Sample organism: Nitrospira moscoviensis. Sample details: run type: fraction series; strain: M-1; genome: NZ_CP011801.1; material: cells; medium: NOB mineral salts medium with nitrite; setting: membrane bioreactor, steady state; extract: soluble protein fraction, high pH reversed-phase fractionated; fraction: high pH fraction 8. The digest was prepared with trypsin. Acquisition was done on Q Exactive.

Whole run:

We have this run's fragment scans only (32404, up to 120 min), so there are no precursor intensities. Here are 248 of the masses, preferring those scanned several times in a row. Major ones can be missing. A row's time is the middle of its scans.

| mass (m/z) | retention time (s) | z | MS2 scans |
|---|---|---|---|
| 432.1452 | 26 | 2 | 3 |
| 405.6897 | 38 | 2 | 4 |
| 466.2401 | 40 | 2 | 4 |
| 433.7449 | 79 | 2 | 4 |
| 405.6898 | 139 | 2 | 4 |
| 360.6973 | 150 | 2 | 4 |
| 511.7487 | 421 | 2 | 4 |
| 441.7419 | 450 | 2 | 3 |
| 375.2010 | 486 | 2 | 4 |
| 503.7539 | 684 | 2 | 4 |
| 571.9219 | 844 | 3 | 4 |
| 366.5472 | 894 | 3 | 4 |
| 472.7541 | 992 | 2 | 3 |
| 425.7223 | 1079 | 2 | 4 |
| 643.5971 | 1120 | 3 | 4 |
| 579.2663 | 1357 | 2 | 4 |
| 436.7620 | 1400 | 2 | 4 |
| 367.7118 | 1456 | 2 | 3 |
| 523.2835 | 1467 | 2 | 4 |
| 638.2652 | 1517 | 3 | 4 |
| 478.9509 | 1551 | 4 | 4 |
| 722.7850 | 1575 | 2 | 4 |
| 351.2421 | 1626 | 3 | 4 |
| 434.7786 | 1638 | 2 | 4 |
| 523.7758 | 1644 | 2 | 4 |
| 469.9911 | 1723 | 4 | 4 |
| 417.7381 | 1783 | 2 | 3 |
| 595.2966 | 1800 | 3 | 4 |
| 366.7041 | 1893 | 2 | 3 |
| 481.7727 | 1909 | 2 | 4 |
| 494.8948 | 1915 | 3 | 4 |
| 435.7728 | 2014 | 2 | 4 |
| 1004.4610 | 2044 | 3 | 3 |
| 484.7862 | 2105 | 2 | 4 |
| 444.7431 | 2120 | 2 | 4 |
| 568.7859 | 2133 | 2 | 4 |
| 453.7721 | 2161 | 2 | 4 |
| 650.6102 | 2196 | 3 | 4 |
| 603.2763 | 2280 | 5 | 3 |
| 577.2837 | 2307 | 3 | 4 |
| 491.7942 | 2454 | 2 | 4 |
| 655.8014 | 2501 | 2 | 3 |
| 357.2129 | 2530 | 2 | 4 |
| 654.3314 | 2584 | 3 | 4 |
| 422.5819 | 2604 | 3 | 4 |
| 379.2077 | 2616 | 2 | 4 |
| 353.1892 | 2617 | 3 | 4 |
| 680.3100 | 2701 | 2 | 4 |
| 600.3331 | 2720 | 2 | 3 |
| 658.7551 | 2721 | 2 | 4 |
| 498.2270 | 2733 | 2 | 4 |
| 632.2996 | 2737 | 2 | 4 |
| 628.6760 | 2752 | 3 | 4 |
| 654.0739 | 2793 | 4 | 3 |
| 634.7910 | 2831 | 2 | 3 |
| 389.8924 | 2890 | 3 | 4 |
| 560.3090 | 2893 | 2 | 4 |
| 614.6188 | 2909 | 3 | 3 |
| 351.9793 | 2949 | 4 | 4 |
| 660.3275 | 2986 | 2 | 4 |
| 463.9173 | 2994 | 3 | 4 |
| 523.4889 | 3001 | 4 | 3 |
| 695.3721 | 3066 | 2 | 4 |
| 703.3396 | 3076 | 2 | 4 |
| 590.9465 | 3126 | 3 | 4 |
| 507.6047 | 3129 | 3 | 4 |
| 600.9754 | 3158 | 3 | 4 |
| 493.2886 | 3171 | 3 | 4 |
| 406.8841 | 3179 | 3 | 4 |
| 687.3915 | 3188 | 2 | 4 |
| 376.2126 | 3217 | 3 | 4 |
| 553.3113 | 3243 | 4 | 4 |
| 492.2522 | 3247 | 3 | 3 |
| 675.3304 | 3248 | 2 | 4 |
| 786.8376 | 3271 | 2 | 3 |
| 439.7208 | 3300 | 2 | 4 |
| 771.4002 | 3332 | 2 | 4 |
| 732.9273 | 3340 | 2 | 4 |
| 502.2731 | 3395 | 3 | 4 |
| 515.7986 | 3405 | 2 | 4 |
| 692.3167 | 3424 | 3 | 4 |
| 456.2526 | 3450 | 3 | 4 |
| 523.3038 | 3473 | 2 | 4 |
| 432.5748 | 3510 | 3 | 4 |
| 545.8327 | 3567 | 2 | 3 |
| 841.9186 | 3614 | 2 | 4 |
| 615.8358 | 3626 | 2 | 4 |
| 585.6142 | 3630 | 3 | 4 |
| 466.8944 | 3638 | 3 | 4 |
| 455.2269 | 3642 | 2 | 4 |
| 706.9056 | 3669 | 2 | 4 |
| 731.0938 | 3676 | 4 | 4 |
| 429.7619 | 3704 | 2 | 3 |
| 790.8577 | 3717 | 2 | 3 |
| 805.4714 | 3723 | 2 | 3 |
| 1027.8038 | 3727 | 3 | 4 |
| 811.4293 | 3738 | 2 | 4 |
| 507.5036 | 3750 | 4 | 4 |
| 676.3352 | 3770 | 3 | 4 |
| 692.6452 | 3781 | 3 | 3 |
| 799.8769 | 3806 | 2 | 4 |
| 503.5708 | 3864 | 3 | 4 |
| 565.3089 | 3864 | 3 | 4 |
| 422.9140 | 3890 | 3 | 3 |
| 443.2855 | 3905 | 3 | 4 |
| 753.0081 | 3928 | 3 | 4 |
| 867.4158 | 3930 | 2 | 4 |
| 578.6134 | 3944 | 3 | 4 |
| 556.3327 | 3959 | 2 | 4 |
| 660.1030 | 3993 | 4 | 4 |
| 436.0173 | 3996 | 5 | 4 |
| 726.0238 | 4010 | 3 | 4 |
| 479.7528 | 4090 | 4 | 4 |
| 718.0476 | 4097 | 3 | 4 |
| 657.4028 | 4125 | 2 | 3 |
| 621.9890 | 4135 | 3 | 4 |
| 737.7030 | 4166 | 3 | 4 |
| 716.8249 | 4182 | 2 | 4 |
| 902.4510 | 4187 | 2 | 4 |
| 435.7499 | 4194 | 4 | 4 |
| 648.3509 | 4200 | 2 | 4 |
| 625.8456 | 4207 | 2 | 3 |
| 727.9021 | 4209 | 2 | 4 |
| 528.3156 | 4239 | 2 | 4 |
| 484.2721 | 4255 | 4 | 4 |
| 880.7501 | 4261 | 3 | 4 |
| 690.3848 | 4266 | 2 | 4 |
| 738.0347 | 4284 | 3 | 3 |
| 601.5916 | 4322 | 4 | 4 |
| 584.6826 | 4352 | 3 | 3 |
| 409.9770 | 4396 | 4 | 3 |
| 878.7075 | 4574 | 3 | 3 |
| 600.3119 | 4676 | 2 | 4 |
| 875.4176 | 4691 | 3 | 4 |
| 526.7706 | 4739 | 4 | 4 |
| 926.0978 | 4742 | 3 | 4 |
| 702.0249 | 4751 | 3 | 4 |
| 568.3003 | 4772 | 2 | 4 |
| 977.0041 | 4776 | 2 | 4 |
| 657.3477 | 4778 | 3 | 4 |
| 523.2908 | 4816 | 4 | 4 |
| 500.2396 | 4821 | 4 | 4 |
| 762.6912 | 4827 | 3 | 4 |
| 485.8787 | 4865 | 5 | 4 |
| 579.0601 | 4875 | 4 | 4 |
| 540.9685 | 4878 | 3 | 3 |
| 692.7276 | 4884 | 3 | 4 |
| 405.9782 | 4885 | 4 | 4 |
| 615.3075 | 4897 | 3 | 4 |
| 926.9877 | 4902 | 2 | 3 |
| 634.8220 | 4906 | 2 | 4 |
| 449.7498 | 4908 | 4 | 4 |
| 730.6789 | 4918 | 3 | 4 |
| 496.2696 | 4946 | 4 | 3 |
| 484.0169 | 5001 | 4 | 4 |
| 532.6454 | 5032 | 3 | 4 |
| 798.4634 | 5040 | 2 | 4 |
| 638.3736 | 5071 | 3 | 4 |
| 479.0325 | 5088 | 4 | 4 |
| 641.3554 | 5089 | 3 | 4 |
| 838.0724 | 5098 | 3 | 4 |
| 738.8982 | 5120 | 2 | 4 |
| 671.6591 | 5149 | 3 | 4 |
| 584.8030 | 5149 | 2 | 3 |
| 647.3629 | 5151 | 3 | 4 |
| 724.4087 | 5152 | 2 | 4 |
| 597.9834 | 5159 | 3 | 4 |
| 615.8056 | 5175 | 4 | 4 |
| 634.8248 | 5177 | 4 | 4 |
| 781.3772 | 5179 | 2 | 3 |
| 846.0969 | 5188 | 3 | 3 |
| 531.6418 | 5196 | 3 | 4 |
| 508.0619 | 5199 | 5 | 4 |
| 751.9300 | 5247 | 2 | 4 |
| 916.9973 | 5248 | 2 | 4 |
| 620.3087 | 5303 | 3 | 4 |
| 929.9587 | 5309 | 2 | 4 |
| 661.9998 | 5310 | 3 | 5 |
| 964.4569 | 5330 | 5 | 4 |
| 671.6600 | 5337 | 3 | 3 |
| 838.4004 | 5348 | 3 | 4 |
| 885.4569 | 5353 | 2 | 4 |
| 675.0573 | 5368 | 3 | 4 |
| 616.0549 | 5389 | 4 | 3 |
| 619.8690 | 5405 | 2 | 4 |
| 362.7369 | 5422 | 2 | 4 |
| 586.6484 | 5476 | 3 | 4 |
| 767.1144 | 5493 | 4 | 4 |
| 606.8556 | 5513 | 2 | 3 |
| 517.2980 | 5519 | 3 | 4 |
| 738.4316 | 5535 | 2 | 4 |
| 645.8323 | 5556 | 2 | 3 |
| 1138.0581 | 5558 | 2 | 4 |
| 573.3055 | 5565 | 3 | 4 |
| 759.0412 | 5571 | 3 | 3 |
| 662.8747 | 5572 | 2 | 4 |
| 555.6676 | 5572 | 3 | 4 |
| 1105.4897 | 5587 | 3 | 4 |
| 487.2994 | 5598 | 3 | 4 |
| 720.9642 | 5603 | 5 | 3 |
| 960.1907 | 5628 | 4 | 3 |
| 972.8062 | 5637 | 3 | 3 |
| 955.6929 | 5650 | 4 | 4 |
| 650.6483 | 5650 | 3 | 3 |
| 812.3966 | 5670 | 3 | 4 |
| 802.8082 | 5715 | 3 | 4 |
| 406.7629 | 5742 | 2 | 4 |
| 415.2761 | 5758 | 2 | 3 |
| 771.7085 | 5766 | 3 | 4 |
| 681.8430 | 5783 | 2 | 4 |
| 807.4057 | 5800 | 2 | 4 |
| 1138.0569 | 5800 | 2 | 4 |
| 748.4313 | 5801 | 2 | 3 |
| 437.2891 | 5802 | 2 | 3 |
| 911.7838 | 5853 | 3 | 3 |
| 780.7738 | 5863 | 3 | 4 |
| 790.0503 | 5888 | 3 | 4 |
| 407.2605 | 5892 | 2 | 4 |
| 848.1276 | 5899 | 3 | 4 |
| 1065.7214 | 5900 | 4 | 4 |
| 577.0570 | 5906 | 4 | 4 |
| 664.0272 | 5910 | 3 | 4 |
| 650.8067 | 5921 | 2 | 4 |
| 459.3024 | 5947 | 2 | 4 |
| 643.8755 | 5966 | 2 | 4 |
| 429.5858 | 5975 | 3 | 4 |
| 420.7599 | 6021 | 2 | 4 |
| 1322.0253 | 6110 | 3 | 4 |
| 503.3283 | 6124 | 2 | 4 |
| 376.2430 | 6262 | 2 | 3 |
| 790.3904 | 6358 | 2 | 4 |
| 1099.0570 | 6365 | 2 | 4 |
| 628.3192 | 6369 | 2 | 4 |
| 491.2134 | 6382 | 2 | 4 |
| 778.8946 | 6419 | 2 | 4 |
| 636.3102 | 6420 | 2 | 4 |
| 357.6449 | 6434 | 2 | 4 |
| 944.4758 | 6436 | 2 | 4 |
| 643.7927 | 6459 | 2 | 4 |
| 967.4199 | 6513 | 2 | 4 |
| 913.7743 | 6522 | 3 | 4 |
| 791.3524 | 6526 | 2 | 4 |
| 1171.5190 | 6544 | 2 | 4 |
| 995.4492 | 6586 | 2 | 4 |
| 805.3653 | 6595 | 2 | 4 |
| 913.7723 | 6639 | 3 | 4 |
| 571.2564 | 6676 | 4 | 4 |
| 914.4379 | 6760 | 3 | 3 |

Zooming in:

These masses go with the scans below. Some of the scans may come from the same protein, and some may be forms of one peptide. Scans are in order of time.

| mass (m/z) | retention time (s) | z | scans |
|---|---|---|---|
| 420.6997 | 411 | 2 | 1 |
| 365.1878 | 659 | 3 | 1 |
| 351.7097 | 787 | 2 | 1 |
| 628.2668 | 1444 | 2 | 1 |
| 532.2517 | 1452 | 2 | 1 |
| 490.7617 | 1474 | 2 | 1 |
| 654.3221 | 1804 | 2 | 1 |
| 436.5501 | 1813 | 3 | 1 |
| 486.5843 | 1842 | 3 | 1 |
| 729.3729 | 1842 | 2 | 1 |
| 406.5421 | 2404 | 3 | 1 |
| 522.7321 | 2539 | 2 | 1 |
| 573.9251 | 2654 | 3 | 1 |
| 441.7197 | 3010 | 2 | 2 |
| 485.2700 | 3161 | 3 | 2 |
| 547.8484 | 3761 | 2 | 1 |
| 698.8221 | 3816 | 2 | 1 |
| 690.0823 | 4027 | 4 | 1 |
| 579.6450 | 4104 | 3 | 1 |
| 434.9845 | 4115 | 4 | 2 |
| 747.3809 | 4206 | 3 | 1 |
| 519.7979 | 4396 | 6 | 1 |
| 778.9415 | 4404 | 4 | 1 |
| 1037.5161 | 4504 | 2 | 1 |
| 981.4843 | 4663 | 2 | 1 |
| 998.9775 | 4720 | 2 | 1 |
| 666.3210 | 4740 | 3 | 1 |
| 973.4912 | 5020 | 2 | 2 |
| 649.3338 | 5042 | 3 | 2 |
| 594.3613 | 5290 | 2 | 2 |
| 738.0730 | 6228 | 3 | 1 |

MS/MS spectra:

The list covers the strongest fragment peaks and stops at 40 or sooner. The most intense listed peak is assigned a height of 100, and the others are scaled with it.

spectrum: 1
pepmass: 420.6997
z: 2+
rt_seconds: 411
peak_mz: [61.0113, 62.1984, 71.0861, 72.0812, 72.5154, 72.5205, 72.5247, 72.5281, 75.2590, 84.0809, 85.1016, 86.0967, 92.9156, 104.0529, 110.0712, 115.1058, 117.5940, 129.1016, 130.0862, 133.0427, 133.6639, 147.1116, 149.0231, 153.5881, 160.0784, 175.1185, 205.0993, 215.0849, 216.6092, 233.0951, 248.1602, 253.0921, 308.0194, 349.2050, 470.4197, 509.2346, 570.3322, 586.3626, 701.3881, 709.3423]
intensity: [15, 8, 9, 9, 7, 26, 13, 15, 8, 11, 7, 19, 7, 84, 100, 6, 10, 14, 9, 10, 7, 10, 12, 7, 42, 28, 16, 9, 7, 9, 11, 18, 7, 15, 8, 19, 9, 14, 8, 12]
First choice: MTVC[Carbamidomethyl]TTK (confident, 99%)
Fragment matches: 147.1116 is y(1), 248.1602 is y(2), 349.2050 is y(3), 509.2346 is y(4), 709.3423 is y(6), 233.0951 is b(2), 129.1016 is y(1)-H2O, 130.0862 is y(1)-NH3, 215.0849 is b(2)-H2O, 205.0993 is a(2), 72.0812 is V immonium, 84.0809 is K-NH3 immonium, 104.0529 is M immonium, 133.0427 is C(cam) immonium

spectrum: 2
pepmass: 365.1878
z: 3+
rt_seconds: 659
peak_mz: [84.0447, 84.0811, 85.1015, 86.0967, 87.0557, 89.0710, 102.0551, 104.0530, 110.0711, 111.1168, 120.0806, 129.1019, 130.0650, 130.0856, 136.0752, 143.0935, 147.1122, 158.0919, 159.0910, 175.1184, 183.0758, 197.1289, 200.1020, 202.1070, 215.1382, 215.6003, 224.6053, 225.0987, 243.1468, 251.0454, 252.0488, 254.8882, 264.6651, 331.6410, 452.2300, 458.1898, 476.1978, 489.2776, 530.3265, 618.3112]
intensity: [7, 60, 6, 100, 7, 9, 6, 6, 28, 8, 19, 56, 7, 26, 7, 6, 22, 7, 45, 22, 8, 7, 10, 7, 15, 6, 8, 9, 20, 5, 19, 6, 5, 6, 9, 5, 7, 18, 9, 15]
First choice: GGHSHWATIK (fairly confident, 90%)
Fragment matches: 147.1122 is y(1), 476.1978 is b(5), 331.6410 is b(6) 2+, 129.1019 is y(1)-H2O, 130.0856 is y(1)-NH3, 458.1898 is b(5)-H2O, 87.0557 is a(2), 84.0811 is K-NH3 immonium, 86.0967 is L/I immonium, 110.0711 is H immonium, 159.0910 is W immonium

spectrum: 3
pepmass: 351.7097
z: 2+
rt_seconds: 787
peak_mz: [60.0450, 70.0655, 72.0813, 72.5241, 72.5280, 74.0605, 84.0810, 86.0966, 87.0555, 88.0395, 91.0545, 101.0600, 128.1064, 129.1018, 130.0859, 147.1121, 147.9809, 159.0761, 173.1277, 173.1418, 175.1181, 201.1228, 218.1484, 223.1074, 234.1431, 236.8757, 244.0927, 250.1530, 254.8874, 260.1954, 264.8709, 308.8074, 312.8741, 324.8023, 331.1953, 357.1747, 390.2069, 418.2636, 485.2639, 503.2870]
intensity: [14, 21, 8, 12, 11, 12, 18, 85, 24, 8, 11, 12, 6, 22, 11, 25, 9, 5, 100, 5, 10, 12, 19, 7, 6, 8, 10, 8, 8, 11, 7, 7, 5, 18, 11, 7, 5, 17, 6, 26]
First choice: KALGDAK (tentative, 55%)
Fragment matches: 147.1121 is y(1), 218.1484 is y(2), 503.2870 is y(5), 485.2639 is b(5), 129.1018 is y(1)-H2O, 130.0859 is y(1)-NH3, 201.1228 is y(2)-NH3, 244.0927 is int GDA, 357.1747 is int ALGD, 84.0810 is K-NH3 immonium, 86.0966 is L/I immonium, 88.0395 is D immonium

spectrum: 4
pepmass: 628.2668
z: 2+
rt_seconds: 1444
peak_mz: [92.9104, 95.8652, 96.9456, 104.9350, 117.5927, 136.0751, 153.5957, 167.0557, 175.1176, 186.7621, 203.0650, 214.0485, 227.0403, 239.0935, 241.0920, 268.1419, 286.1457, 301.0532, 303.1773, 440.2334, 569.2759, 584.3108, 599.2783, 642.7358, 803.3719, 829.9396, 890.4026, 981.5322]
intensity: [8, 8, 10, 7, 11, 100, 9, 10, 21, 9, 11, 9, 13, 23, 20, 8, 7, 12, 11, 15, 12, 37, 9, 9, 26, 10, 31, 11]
First choice: SDYSSFEHQR (confident, 99%)
Fragment matches: 175.1176 is y(1), 303.1773 is y(2), 440.2334 is y(3), 569.2759 is y(4), 803.3719 is y(6), 890.4026 is y(7), 203.0650 is b(2), 286.1457 is y(2)-NH3, 136.0751 is Y immonium

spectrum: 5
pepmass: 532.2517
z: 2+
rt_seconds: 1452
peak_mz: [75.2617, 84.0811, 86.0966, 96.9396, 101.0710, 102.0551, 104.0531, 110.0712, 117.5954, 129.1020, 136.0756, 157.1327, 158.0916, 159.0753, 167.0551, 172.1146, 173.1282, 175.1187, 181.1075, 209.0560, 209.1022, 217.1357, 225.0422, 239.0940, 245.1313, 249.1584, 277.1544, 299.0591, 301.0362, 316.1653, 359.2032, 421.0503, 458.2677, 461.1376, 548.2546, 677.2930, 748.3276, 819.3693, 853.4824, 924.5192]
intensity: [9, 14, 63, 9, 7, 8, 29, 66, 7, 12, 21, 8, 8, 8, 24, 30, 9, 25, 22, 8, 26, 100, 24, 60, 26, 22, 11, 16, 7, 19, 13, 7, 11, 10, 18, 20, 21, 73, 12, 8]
First choice: MLAAEC[Carbamidomethyl]GGVR (confident, 99%)
Fragment matches: 175.1187 is y(1), 548.2546 is y(5), 677.2930 is y(6), 748.3276 is y(7), 819.3693 is y(8), 245.1313 is b(2), 316.1653 is b(3), 158.0916 is y(1)-NH3, 217.1357 is a(2), 86.0966 is L/I immonium, 102.0551 is E immonium, 104.0531 is M immonium

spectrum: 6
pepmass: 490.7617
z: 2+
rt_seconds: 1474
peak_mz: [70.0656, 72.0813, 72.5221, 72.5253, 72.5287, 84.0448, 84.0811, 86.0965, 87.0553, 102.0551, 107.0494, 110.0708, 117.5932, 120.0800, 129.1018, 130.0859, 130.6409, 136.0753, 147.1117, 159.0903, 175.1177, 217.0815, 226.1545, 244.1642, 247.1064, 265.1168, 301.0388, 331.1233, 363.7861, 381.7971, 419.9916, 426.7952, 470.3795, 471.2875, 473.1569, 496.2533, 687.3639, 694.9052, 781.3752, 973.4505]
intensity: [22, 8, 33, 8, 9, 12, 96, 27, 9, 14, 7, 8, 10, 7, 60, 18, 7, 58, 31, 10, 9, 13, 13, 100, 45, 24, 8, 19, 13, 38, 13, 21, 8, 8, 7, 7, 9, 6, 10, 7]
First choice: KAVADWYK (fairly confident, 90%)
Fragment matches: 147.1117 is y(1), 496.2533 is y(3), 781.3752 is y(6), 129.1018 is y(1)-H2O, 130.0859 is y(1)-NH3, 72.0813 is V immonium, 84.0811 is K-NH3 immonium, 136.0753 is Y immonium, 159.0903 is W immonium

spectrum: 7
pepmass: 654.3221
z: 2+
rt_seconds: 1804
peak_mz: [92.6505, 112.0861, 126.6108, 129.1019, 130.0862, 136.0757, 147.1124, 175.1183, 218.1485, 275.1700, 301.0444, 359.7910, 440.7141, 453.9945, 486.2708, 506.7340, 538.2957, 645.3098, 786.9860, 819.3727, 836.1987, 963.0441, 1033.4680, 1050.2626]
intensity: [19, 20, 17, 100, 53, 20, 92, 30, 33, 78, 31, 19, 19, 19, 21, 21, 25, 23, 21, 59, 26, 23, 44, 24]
First choice: RPASFMEVDGAK (fairly confident, 90%)
Fragment matches: 147.1124 is y(1), 218.1485 is y(2), 275.1700 is y(3), 819.3727 is b(7), 1033.4680 is b(9), 129.1019 is y(1)-H2O, 130.0862 is y(1)-NH3, 645.3098 is prec-H2O 2+, 112.0861 is R-NH3 immonium

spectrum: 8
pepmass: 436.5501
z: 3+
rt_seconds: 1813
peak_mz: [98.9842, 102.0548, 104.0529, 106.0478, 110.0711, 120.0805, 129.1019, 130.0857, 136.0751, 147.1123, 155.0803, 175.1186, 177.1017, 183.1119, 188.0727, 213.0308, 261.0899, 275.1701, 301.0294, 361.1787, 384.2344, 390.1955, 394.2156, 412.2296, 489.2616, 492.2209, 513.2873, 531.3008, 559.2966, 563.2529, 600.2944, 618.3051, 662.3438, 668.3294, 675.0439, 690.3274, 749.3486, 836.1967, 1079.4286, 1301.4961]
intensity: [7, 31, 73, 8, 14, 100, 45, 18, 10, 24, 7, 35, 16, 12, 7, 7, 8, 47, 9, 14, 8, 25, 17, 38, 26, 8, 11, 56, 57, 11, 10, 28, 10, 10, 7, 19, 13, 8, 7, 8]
First choice: RPASFMEVDGAK (confident, 99%)
Fragment matches: 147.1123 is y(1), 275.1701 is y(3), 390.1955 is y(4), 489.2616 is y(5), 618.3051 is y(6), 749.3486 is y(7), 492.2209 is y(9) 2+, 412.2296 is b(4), 559.2966 is b(5), 690.3274 is b(6), 129.1019 is y(1)-H2O, 130.0857 is y(1)-NH3, 600.2944 is y(6)-H2O, 394.2156 is b(4)-H2O, 384.2344 is a(4), 531.3008 is a(5), 662.3438 is a(6), 261.0899 is int ME, 102.0548 is E immonium, 104.0529 is M immonium, 120.0805 is F immonium

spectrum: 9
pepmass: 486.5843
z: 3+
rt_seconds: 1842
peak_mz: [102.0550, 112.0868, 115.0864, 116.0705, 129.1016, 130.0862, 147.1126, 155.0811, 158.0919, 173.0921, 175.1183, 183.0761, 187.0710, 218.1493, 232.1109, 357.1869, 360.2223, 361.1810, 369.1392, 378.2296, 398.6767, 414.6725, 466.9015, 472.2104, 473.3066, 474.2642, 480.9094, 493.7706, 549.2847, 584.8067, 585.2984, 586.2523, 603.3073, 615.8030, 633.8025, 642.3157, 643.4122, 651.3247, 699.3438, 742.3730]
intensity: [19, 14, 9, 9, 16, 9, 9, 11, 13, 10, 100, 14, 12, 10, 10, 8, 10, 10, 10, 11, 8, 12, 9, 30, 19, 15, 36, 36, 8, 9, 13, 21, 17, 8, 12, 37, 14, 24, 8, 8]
First choice: RAEDNLRELADR (confident, 99%)
Fragment matches: 175.1183 is y(1), 361.1810 is y(3), 474.2642 is y(4), 603.3073 is y(5), 493.7706 is y(8) 2+, 615.8030 is y(10) 2+, 651.3247 is y(11) 2+, 357.1869 is b(3), 472.2104 is b(4), 586.2523 is b(5), 699.3438 is b(6), 549.2847 is b(9) 2+, 584.8067 is b(10) 2+, 642.3157 is b(11) 2+, 158.0919 is y(1)-NH3, 585.2984 is y(5)-H2O, 742.3730 is y(6)-NH3, 633.8025 is b(11)-NH3 2+, 480.9094 is prec-NH3 3+, 187.0710 is int AD, 102.0550 is E immonium, 112.0868 is R-NH3 immonium

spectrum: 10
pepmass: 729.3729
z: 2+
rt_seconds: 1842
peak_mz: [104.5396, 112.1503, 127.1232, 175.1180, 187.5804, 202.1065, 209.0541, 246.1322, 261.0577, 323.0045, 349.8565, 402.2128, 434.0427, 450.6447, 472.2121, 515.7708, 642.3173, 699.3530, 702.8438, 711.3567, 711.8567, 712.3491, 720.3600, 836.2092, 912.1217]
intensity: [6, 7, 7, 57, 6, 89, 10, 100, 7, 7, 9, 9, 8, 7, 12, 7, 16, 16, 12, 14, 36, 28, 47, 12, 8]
Same neutral mass as scan 9, at another charge and at about the same time. Recurring here: scan 9's b(4), b(6), b(11) 2+ and y(1).
First choice: RAEDNLRELADR (fairly confident, 90%)
Fragment matches: 175.1180 is y(1), 472.2121 is b(4), 699.3530 is b(6), 642.3173 is b(11) 2+, 720.3600 is prec-H2O 2+

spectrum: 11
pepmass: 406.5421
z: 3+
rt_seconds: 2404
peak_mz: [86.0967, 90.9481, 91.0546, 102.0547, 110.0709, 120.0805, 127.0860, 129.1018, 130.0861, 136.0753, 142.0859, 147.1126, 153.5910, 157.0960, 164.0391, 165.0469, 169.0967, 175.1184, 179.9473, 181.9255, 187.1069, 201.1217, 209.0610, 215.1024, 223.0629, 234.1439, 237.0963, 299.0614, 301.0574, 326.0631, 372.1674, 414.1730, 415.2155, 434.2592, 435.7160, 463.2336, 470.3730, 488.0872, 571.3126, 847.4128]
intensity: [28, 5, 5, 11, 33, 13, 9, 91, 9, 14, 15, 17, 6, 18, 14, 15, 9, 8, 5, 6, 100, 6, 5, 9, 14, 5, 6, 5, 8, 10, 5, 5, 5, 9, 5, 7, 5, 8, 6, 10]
First choice: DVGVEFHSLSK (confident, 99%)
Fragment matches: 147.1126 is y(1), 234.1439 is y(2), 434.2592 is y(4), 571.3126 is y(5), 215.1024 is b(2), 129.1018 is y(1)-H2O, 130.0861 is y(1)-NH3, 415.2155 is y(7)-H2O 2+, 187.1069 is a(2), 157.0960 is int VG, 201.1217 is int SL, 372.1674 is int FHS, 414.1730 is int EFH, 86.0967 is L/I immonium, 102.0547 is E immonium, 110.0709 is H immonium, 120.0805 is F immonium

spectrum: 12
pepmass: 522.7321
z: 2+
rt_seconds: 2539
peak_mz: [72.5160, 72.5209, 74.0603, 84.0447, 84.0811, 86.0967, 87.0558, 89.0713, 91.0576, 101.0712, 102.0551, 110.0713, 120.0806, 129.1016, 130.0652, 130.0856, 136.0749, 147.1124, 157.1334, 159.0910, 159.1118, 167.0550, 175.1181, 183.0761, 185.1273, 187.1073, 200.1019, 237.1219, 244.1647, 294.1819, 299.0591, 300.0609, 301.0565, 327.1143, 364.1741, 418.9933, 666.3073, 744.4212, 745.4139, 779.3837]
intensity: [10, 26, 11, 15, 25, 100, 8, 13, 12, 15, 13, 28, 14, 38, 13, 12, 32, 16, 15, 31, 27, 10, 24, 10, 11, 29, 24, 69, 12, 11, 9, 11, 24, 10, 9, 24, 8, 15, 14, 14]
First choice: TYNM[Oxidation]TGWR (fairly confident, 90%)
Fragment matches: 175.1181 is y(1), 666.3073 is y(5), 74.0603 is a(1), 237.1219 is a(2), 87.0558 is N immonium, 136.0749 is Y immonium, 159.0910 is W immonium

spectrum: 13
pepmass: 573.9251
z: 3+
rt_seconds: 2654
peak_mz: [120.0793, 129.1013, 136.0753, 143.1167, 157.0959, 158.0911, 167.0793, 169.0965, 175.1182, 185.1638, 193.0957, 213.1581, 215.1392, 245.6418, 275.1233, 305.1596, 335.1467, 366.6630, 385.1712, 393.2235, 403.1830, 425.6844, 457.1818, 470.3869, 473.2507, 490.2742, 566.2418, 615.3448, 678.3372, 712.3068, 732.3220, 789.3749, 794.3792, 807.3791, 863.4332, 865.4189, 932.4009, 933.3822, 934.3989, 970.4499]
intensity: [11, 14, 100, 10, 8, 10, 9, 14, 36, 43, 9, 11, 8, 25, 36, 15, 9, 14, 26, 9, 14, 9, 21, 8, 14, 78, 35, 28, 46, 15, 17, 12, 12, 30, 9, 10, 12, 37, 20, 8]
First choice: HHQYPSYEGMPAFR (confident, 99%)
Fragment matches: 175.1182 is y(1), 393.2235 is y(3), 490.2742 is y(4), 245.6418 is y(4) 2+, 678.3372 is y(6), 807.3791 is y(7), 970.4499 is y(8), 275.1233 is b(2), 403.1830 is b(3), 566.2418 is b(4), 158.0911 is y(1)-NH3, 305.1596 is y(2)-NH3, 473.2507 is y(4)-NH3, 789.3749 is y(7)-H2O, 385.1712 is b(3)-H2O, 732.3220 is b(6)-H2O, 366.6630 is b(6)-H2O 2+, 169.0965 is int PA, 120.0793 is F immonium, 136.0753 is Y immonium

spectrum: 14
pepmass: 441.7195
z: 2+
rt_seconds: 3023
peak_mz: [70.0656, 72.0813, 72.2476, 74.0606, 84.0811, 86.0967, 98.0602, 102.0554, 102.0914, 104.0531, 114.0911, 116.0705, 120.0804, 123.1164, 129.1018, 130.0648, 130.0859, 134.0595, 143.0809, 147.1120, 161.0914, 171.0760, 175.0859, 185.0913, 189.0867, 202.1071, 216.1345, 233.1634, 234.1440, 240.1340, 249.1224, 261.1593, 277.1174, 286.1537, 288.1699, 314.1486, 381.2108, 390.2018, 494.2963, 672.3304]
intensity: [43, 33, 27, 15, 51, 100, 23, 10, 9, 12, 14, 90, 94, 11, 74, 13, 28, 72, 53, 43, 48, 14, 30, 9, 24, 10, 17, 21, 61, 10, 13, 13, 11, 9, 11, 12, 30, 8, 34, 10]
First choice: TSKM[Oxidation]TNGK (doubtful, 35%)
Fragment matches: 147.1120 is y(1), 189.0867 is b(2), 129.1018 is y(1)-H2O, 130.0859 is y(1)-NH3, 171.0760 is b(2)-H2O, 672.3304 is b(7)-CH4SO, 74.0606 is a(1), 161.0914 is a(2), 84.0811 is K-NH3 immonium, 104.0531 is M immonium

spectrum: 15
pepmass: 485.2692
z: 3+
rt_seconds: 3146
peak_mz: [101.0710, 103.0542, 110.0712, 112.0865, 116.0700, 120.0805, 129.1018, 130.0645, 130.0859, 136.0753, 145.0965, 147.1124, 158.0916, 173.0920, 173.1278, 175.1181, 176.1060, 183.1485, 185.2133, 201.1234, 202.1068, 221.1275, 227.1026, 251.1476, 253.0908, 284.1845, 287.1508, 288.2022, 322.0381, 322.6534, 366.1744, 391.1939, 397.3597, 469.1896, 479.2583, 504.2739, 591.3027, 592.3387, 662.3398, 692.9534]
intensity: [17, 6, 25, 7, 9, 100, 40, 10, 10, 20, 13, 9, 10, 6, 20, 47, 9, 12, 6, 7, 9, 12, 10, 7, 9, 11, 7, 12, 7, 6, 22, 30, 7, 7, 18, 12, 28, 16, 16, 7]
First choice: IDHLLVTASLTDR (confident, 99%)
Fragment matches: 175.1181 is y(1), 391.1939 is y(3), 504.2739 is y(4), 591.3027 is y(5), 662.3398 is y(6), 366.1744 is b(3), 479.2583 is b(4), 592.3387 is b(5), 158.0916 is y(1)-NH3, 287.1508 is y(5)-H2O 2+, 201.1234 is a(2), 110.0712 is H immonium, 112.0865 is R-NH3 immonium

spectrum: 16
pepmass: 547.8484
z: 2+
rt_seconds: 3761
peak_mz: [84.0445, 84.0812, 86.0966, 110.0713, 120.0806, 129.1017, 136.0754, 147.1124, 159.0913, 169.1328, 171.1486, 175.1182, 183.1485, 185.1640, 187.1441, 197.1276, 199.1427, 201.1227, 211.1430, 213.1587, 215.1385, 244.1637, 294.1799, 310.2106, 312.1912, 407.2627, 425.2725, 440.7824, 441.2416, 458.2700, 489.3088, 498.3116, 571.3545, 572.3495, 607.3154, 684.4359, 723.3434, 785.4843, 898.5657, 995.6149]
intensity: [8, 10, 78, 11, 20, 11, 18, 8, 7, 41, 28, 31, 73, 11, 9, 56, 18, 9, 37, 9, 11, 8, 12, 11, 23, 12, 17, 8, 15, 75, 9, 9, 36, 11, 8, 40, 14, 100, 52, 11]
First choice: VPLTLIPSVR (confident, 99%)
Fragment matches: 175.1182 is y(1), 458.2700 is y(4), 571.3545 is y(5), 684.4359 is y(6), 785.4843 is y(7), 898.5657 is y(8), 995.6149 is y(9), 498.3116 is y(9) 2+, 197.1276 is b(2), 310.2106 is b(3), 441.2416 is y(4)-NH3, 440.7824 is y(8)-H2O 2+, 489.3088 is y(9)-H2O 2+, 169.1328 is a(2), 183.1485 is int PL-CO, 187.1441 is int LT-CO, 211.1430 is int PL, 215.1385 is int LT, 294.1799 is int PLT-H2O, 312.1912 is int PLT, 425.2725 is int PLTL, 86.0966 is L/I immonium

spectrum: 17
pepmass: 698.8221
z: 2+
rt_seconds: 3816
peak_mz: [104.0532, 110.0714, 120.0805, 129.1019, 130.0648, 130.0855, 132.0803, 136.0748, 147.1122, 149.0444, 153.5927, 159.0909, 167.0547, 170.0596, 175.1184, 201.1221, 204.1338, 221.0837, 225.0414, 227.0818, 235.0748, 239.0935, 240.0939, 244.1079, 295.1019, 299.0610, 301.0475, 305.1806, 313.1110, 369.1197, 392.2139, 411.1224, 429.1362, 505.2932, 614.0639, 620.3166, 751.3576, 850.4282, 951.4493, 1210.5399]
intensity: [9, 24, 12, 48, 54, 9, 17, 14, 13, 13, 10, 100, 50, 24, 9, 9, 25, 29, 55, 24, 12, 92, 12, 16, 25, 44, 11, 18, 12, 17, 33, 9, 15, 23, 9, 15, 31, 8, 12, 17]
First choice: WGSDTVMDLSTGK (confident, 99%)
Fragment matches: 147.1122 is y(1), 204.1338 is y(2), 305.1806 is y(3), 392.2139 is y(4), 505.2932 is y(5), 620.3166 is y(6), 751.3576 is y(7), 850.4282 is y(8), 1210.5399 is y(12), 244.1079 is b(2), 129.1019 is y(1)-H2O, 130.0855 is y(1)-NH3, 104.0532 is M immonium, 159.0909 is W immonium

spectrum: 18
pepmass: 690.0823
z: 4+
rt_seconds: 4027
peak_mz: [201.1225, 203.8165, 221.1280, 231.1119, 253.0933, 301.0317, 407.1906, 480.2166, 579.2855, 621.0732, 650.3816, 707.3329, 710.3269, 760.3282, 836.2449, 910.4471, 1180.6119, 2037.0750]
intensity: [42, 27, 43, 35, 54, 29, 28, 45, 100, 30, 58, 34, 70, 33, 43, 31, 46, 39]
First choice: HDVQVMIEGPGHVPMHMIQVNMEK selected as M+1 (tentative, 60%)
Fragment matches: 407.1906 is y(3), 253.0933 is b(2), 480.2166 is b(4), 579.2855 is b(5), 710.3269 is b(6)

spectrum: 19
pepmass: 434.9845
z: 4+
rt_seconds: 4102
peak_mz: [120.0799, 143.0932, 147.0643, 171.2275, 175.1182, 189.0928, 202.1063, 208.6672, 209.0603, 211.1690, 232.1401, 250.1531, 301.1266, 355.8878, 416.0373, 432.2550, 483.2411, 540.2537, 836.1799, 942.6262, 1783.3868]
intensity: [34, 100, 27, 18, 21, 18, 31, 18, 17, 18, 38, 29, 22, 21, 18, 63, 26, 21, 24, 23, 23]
First choice: IYHWIDHNILSLGR (fairly confident, 90%)
Fragment matches: 175.1182 is y(1), 232.1401 is y(2), 432.2550 is y(4), 540.2537 is b(8) 2+

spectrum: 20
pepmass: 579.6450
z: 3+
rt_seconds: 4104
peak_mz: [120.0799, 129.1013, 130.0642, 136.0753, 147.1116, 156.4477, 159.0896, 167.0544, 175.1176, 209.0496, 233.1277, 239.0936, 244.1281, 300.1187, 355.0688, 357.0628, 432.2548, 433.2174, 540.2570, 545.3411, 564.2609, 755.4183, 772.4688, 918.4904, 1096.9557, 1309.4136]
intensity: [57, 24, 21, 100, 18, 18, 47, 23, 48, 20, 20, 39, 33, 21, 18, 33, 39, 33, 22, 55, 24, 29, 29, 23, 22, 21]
Same neutral mass as scan 19, at another charge and at about the same time. Shared peaks include that scan's b(8) 2+, y(1) and y(4).
First choice: IYHWIDHNILSLGR (fairly confident, 90%)
Fragment matches: 175.1176 is y(1), 432.2548 is y(4), 545.3411 is y(5), 772.4688 is y(7), 540.2570 is b(8) 2+, 136.0753 is Y immonium, 159.0896 is W immonium

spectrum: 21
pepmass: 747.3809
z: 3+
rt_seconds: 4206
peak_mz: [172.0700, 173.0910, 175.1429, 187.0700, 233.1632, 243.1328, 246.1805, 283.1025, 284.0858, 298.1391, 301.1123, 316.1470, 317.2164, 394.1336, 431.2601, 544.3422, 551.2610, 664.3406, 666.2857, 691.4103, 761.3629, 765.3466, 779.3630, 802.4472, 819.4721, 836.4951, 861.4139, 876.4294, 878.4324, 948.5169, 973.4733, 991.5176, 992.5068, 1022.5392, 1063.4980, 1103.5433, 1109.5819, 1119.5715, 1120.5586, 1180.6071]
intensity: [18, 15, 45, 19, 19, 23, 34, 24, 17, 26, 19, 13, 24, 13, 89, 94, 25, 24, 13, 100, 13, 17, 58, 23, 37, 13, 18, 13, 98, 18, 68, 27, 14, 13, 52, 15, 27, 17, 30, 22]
First choice: EELLC[Carbamidomethyl]LKKNHEEEVNSLR (doubtful, 25%)
Fragment matches: 878.4324 is y(14) 2+, 991.5176 is y(16) 2+, 876.4294 is b(14) 2+

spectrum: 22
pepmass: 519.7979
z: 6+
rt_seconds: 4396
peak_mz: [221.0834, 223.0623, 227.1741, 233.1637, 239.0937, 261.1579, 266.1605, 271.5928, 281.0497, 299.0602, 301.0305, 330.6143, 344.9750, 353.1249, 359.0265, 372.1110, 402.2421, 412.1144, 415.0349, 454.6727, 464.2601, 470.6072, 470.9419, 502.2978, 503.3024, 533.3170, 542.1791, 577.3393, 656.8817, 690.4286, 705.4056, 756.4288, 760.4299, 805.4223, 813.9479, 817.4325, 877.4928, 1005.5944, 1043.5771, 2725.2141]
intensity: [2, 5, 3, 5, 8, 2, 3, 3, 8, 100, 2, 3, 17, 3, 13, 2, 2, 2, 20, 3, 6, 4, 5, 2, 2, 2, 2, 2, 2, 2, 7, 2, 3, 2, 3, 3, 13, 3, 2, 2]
First choice: ILGVAHVPGAQIAFLDTPGLHKPQHLLNR selected as M+1 (fairly confident, 90%)
Fragment matches: 402.2421 is y(3), 877.4928 is y(7), 1005.5944 is y(8), 503.3024 is y(8) 2+, 656.8817 is y(11) 2+, 705.4056 is y(12) 2+, 470.6072 is y(12) 3+, 227.1741 is b(2), 690.4286 is b(7), 470.9419 is y(12) 3+ isotope

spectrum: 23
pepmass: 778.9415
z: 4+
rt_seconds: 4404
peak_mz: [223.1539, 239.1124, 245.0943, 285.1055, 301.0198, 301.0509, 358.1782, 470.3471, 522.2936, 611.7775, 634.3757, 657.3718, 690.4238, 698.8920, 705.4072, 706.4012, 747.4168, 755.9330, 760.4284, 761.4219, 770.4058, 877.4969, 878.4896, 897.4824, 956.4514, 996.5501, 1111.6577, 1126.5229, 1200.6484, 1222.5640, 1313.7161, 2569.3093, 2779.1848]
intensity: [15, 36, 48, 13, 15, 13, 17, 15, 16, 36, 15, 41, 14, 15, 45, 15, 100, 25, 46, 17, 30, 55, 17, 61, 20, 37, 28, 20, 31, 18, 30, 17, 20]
First choice: ILGVAHVPGAQIAFLDTPGLHKPQHLLNR (tentative, 60%)
Fragment matches: 877.4969 is y(7), 705.4072 is y(12) 2+, 755.9330 is y(13) 2+, 690.4238 is b(7), 522.2936 is b(11) 2+, 747.4168 is y(13)-NH3 2+

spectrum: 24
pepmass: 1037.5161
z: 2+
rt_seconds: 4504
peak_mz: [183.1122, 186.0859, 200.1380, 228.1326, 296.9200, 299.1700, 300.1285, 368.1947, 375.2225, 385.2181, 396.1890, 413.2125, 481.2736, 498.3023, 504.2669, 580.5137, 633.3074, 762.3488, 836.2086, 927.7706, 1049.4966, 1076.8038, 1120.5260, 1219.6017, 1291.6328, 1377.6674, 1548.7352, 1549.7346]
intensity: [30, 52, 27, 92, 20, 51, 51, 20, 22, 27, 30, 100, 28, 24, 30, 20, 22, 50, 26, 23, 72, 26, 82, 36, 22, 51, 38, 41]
First choice: INANIGNSAVASSIEEEVEK (confident, 99%)
Fragment matches: 375.2225 is y(3), 504.2669 is y(4), 633.3074 is y(5), 762.3488 is y(6), 1049.4966 is y(9), 1120.5260 is y(10), 1219.6017 is y(11), 1377.6674 is y(13), 1548.7352 is y(15), 228.1326 is b(2), 299.1700 is b(3), 413.2125 is b(4), 396.1890 is b(4)-NH3, 200.1380 is a(2), 385.2181 is a(4), 186.0859 is int NA, 300.1285 is int NAN, 1549.7346 is y(15) isotope

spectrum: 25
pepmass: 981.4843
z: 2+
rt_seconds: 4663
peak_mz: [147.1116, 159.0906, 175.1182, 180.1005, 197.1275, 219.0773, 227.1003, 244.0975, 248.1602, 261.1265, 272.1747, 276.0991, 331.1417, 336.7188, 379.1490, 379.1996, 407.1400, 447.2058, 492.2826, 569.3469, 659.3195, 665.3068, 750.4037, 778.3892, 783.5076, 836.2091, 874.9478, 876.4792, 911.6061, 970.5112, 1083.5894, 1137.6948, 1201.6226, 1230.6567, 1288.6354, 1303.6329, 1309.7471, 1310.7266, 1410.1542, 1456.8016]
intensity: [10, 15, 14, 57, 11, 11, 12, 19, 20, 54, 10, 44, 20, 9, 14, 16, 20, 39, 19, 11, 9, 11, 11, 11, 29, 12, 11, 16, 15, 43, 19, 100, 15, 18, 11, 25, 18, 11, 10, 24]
First choice: LM[Oxidation]WLNSPNNPTSVIMTK (fairly confident, 90%)
Fragment matches: 147.1116 is y(1), 248.1602 is y(2), 379.1996 is y(3), 492.2826 is y(4), 876.4792 is y(8), 1201.6226 is y(11), 1288.6354 is y(12), 261.1265 is b(2), 447.2058 is b(3), 197.1275 is b(2)-CH4SO, 159.0906 is W immonium

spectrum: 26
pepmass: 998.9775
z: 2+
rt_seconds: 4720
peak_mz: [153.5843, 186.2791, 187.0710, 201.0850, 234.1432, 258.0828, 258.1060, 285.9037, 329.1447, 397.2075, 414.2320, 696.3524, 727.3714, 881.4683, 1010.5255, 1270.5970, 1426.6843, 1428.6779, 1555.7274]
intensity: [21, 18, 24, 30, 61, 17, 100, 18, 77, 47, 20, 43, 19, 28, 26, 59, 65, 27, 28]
First choice: AGEALEGVMEEGKSFVESK (confident, 99%)
Fragment matches: 234.1432 is y(2), 696.3524 is y(6), 881.4683 is y(8), 1010.5255 is y(9), 1270.5970 is y(11), 1426.6843 is y(13), 1555.7274 is y(14), 258.1060 is b(3), 329.1447 is b(4), 727.3714 is b(8), 187.0710 is int GE, 201.0850 is int EA

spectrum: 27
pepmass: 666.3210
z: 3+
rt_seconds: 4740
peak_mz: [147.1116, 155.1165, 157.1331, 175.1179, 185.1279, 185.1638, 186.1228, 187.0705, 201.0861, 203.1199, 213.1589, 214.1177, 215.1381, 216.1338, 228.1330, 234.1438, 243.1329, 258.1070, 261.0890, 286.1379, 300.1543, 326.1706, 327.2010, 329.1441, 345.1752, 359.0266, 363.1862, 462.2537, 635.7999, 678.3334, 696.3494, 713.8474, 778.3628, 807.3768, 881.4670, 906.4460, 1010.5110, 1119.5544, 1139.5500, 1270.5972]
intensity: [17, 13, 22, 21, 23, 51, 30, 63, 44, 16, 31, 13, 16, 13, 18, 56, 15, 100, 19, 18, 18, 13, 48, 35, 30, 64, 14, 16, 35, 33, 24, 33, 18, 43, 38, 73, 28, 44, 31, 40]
Same neutral mass as scan 26, at another charge and at about the same time. The peaks in common include that scan's b(3), b(4), y(2), y(6), y(8), y(9) and y(11).
First choice: AGEALEGVMEEGKSFVESK (confident, 99%)
Fragment matches: 147.1116 is y(1), 234.1438 is y(2), 363.1862 is y(3), 462.2537 is y(4), 696.3494 is y(6), 881.4670 is y(8), 1010.5110 is y(9), 1139.5500 is y(10), 1270.5972 is y(11), 635.7999 is y(11) 2+, 713.8474 is y(13) 2+, 778.3628 is y(14) 2+, 258.1070 is b(3), 329.1441 is b(4), 216.1338 is y(2)-H2O, 345.1752 is y(3)-H2O, 157.1331 is int AL-CO, 185.1279 is int AL, 186.1228 is int GK, 187.0705 is int GE, 201.0861 is int EA, 215.1381 is int LE-CO, 243.1329 is int LE, 261.0890 is int ME, 286.1379 is int EGV, 300.1543 is int LEG
Probable co-eluting peptide: VLNVVESWMVR/2 at m/z 666.36, with 175.1179 is y(1), 213.1589 is b(2), 327.2010 is b(3), 678.3334 is y(5), 807.3768 is y(6), 906.4460 is y(7), 1119.5544 is y(9)

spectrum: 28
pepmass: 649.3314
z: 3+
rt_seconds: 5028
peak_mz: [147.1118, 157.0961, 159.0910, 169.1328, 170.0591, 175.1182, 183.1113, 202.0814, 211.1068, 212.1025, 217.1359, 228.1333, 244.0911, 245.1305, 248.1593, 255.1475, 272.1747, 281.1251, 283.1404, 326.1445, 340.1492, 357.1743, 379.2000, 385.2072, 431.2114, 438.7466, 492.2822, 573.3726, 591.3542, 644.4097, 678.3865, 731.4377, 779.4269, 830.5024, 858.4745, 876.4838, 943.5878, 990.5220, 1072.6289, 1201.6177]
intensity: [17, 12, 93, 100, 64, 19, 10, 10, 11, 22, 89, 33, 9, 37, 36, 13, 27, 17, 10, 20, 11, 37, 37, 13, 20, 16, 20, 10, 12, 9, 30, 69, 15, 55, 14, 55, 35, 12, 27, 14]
Relative to scan 25, this peptide measures about 15.98 Da lighter. Shared peaks include that scan's y(1), y(2), y(3), y(4), y(8) and y(11).
First choice: LMWLNSPNNPTSVIMTK (confident, 99%)
Fragment matches: 147.1118 is y(1), 248.1593 is y(2), 379.2000 is y(3), 492.2822 is y(4), 591.3542 is y(5), 678.3865 is y(6), 779.4269 is y(7), 876.4838 is y(8), 438.7466 is y(8) 2+, 990.5220 is y(9), 1201.6177 is y(11), 245.1305 is b(2), 431.2114 is b(3), 858.4745 is y(8)-H2O, 217.1359 is a(2), 202.0814 is int NS, 212.1025 is int PN, 228.1333 is int LN, 326.1445 is int PNN, 385.2072 is int PTSV, 159.0910 is W immonium

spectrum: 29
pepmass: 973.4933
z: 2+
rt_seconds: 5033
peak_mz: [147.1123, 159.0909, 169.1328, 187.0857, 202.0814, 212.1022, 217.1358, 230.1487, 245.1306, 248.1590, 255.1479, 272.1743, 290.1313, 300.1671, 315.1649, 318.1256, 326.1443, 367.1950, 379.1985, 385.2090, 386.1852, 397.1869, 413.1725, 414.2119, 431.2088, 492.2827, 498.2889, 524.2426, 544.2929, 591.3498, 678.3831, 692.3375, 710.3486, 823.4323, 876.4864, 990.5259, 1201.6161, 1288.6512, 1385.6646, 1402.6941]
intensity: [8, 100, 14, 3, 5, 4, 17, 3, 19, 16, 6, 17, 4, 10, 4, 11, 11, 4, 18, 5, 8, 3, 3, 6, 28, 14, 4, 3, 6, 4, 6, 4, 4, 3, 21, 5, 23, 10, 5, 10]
The same neutral mass as scan 28, at another charge and at about the same time. The peaks in common include scan 28's y(2), y(3), y(4), y(5), y(6), y(8), y(9) and y(11).
First choice: LMWLNSPNNPTSVIMTK (confident, 99%)
Fragment matches: 147.1123 is y(1), 248.1590 is y(2), 379.1985 is y(3), 492.2827 is y(4), 591.3498 is y(5), 678.3831 is y(6), 876.4864 is y(8), 990.5259 is y(9), 1201.6161 is y(11), 1288.6512 is y(12), 1402.6941 is y(13), 245.1306 is b(2), 431.2088 is b(3), 544.2929 is b(4), 230.1487 is y(2)-H2O, 1385.6646 is y(13)-NH3, 217.1358 is a(2), 202.0814 is int NS, 212.1022 is int PN, 272.1743 is int WL-CO, 290.1313 is int MW-CO, 300.1671 is int WL, 315.1649 is int LNS, 318.1256 is int MW, 326.1443 is int PNN, 385.2090 is int PTSV, 414.2119 is int WLN, 498.2889 is int PTSVI, 524.2426 is int PNNPT, 159.0909 is W immonium

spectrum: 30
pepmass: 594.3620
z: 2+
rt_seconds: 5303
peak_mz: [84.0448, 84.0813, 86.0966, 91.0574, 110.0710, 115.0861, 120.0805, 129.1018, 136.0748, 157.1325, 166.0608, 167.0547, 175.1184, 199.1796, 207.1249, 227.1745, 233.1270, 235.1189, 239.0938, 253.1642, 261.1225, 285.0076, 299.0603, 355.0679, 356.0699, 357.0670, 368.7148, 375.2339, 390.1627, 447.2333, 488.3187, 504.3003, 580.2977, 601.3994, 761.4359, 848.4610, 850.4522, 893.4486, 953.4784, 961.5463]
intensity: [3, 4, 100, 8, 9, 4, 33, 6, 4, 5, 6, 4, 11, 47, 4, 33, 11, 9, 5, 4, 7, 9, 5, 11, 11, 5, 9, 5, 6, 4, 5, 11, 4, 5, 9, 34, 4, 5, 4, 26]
First choice: ILISC[Carbamidomethyl]LLSLR (confident, 99%)
Fragment matches: 175.1184 is y(1), 375.2339 is y(3), 488.3187 is y(4), 601.3994 is y(5), 761.4359 is y(6), 848.4610 is y(7), 961.5463 is y(8), 227.1745 is b(2), 199.1796 is a(2), 86.0966 is L/I immonium

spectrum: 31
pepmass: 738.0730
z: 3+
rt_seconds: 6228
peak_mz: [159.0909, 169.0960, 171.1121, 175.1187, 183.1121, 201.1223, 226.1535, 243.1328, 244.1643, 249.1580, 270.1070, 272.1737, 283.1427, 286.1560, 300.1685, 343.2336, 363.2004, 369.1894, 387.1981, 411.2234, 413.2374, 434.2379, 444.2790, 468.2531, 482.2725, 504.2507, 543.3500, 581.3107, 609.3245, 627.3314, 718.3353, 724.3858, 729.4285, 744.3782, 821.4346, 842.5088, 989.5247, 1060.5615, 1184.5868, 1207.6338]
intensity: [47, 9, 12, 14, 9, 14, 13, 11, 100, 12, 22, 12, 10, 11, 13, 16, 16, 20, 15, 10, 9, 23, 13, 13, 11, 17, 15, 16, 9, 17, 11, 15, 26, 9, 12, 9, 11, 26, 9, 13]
First choice: LGLEVDPPPAAFYIWVTVPK (confident, 99%)
Fragment matches: 244.1643 is y(2), 343.2336 is y(3), 444.2790 is y(4), 543.3500 is y(5), 272.1737 is y(5) 2+, 729.4285 is y(6), 842.5088 is y(7), 171.1121 is b(2), 413.2374 is b(4), 627.3314 is b(6), 724.3858 is b(7), 821.4346 is b(8), 989.5247 is b(10), 1060.5615 is b(11), 1207.6338 is b(12), 226.1535 is y(2)-H2O, 609.3245 is b(6)-H2O, 169.0960 is int PA, 183.1121 is int VT-H2O, 201.1223 is int VT, 243.1328 is int LE, 286.1560 is int WV, 300.1685 is int IW, 363.2004 is int PPPA, 369.1894 is int WVT-H2O, 387.1981 is int WVT, 434.2379 is int PPPAA, 159.0909 is W immonium

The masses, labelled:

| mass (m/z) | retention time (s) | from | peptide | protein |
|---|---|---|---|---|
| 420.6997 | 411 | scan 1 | MTVC[Carbamidomethyl]TTK | dapL |
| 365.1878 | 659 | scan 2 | GGHSHWATIK | Probable transcriptional regulatory protein NITMOv2_0348 (A0A0K2G732) |
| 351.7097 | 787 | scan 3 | KALGDAK (uncertain) | Probable transcriptional regulatory protein NITMOv2_0348 (A0A0K2G732), if the peptide is right |
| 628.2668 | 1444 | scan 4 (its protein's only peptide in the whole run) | SDYSSFEHQR | zitB (rests on one peptide) |
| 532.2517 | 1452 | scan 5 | MLAAEC[Carbamidomethyl]GGVR | Exodeoxyribonuclease III Xth (A0A0K2GA03) |
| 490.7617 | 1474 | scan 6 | KAVADWYK | dapL |
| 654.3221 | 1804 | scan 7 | RPASFMEVDGAK | dapL |
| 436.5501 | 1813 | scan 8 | RPASFMEVDGAK | dapL |
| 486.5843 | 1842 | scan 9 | RAEDNLRELADR | YtxH domain-containing protein (A0A0K2GGS7) |
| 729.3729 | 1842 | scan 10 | RAEDNLRELADR | YtxH domain-containing protein (A0A0K2GGS7) |
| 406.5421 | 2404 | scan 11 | DVGVEFHSLSK | dapL |
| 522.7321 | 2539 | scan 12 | TYNM[Oxidation]TGWR | dapL |
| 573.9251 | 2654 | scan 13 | HHQYPSYEGMPAFR | dapL |
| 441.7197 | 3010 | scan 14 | TSKM[Oxidation]TNGK (only a guess) | - |
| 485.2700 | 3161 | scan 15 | IDHLLVTASLTDR | Exodeoxyribonuclease III Xth (A0A0K2GA03) |
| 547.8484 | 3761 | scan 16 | VPLTLIPSVR | IPT/TIG domain-containing protein (A0A0K2GD69) |
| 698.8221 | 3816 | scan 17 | WGSDTVMDLSTGK | thiC |
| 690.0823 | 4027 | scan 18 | HDVQVMIEGPGHVPMHMIQVNMEK selected as M+1 (uncertain) | thiC, if the peptide is right |
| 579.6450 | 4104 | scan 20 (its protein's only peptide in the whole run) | IYHWIDHNILSLGR | Folate/biopterin family MFS transporter (A0A0K2G6K1) (rests on one peptide) |
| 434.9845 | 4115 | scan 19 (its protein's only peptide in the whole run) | IYHWIDHNILSLGR | Folate/biopterin family MFS transporter (A0A0K2G6K1) (rests on one peptide) |
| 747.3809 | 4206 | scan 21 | EELLC[Carbamidomethyl]LKKNHEEEVNSLR (only a guess) | - |
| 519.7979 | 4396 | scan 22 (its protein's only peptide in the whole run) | ILGVAHVPGAQIAFLDTPGLHKPQHLLNR selected as M+1 | era (rests on one peptide) |
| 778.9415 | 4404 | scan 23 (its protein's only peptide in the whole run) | ILGVAHVPGAQIAFLDTPGLHKPQHLLNR (uncertain) | era, if the peptide is right (rests on one peptide) |
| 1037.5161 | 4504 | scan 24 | INANIGNSAVASSIEEEVEK | thiC |
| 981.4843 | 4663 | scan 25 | LM[Oxidation]WLNSPNNPTSVIMTK | dapL |
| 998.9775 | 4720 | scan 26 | AGEALEGVMEEGKSFVESK | YtxH domain-containing protein (A0A0K2GGS7) |
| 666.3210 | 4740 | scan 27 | AGEALEGVMEEGKSFVESK | YtxH domain-containing protein (A0A0K2GGS7) |
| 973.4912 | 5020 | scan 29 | LMWLNSPNNPTSVIMTK | dapL |
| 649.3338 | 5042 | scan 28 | LMWLNSPNNPTSVIMTK | dapL |
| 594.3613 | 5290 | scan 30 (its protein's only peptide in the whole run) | ILISC[Carbamidomethyl]LLSLR | nth (rests on one peptide) |
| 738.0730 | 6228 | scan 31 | LGLEVDPPPAAFYIWVTVPK | dapL |

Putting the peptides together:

- Scans 1, 6, 7, 8, 11, 12, 13, 25, 28, 29 and 31: 8 peptides of Aminotransferase (dapL, A0A0K2G7A0). These scans cover residues 66-87, 173-189, 221-251, 316-335 and 370-376 of its 391 residues.
- Scans 5 and 15: 2 peptides of Exodeoxyribonuclease III Xth (NITMOv2_1379, A0A0K2GA03). These scans cover residues 103-112 and 228-240 of its 291 residues.
- Scans 9, 10, 26 and 27: 2 peptides of YtxH domain-containing protein (NITMOv2_3430, A0A0K2GGS7). These scans cover residues 53-83 of its 111 residues.
- Scans 17 and 24: 2 peptides of Phosphomethylpyrimidine synthase (thiC, A0A0K2G9W3). These scans cover residues 239-258 and 265-277 of its 635 residues. Scan 18 may belong here too.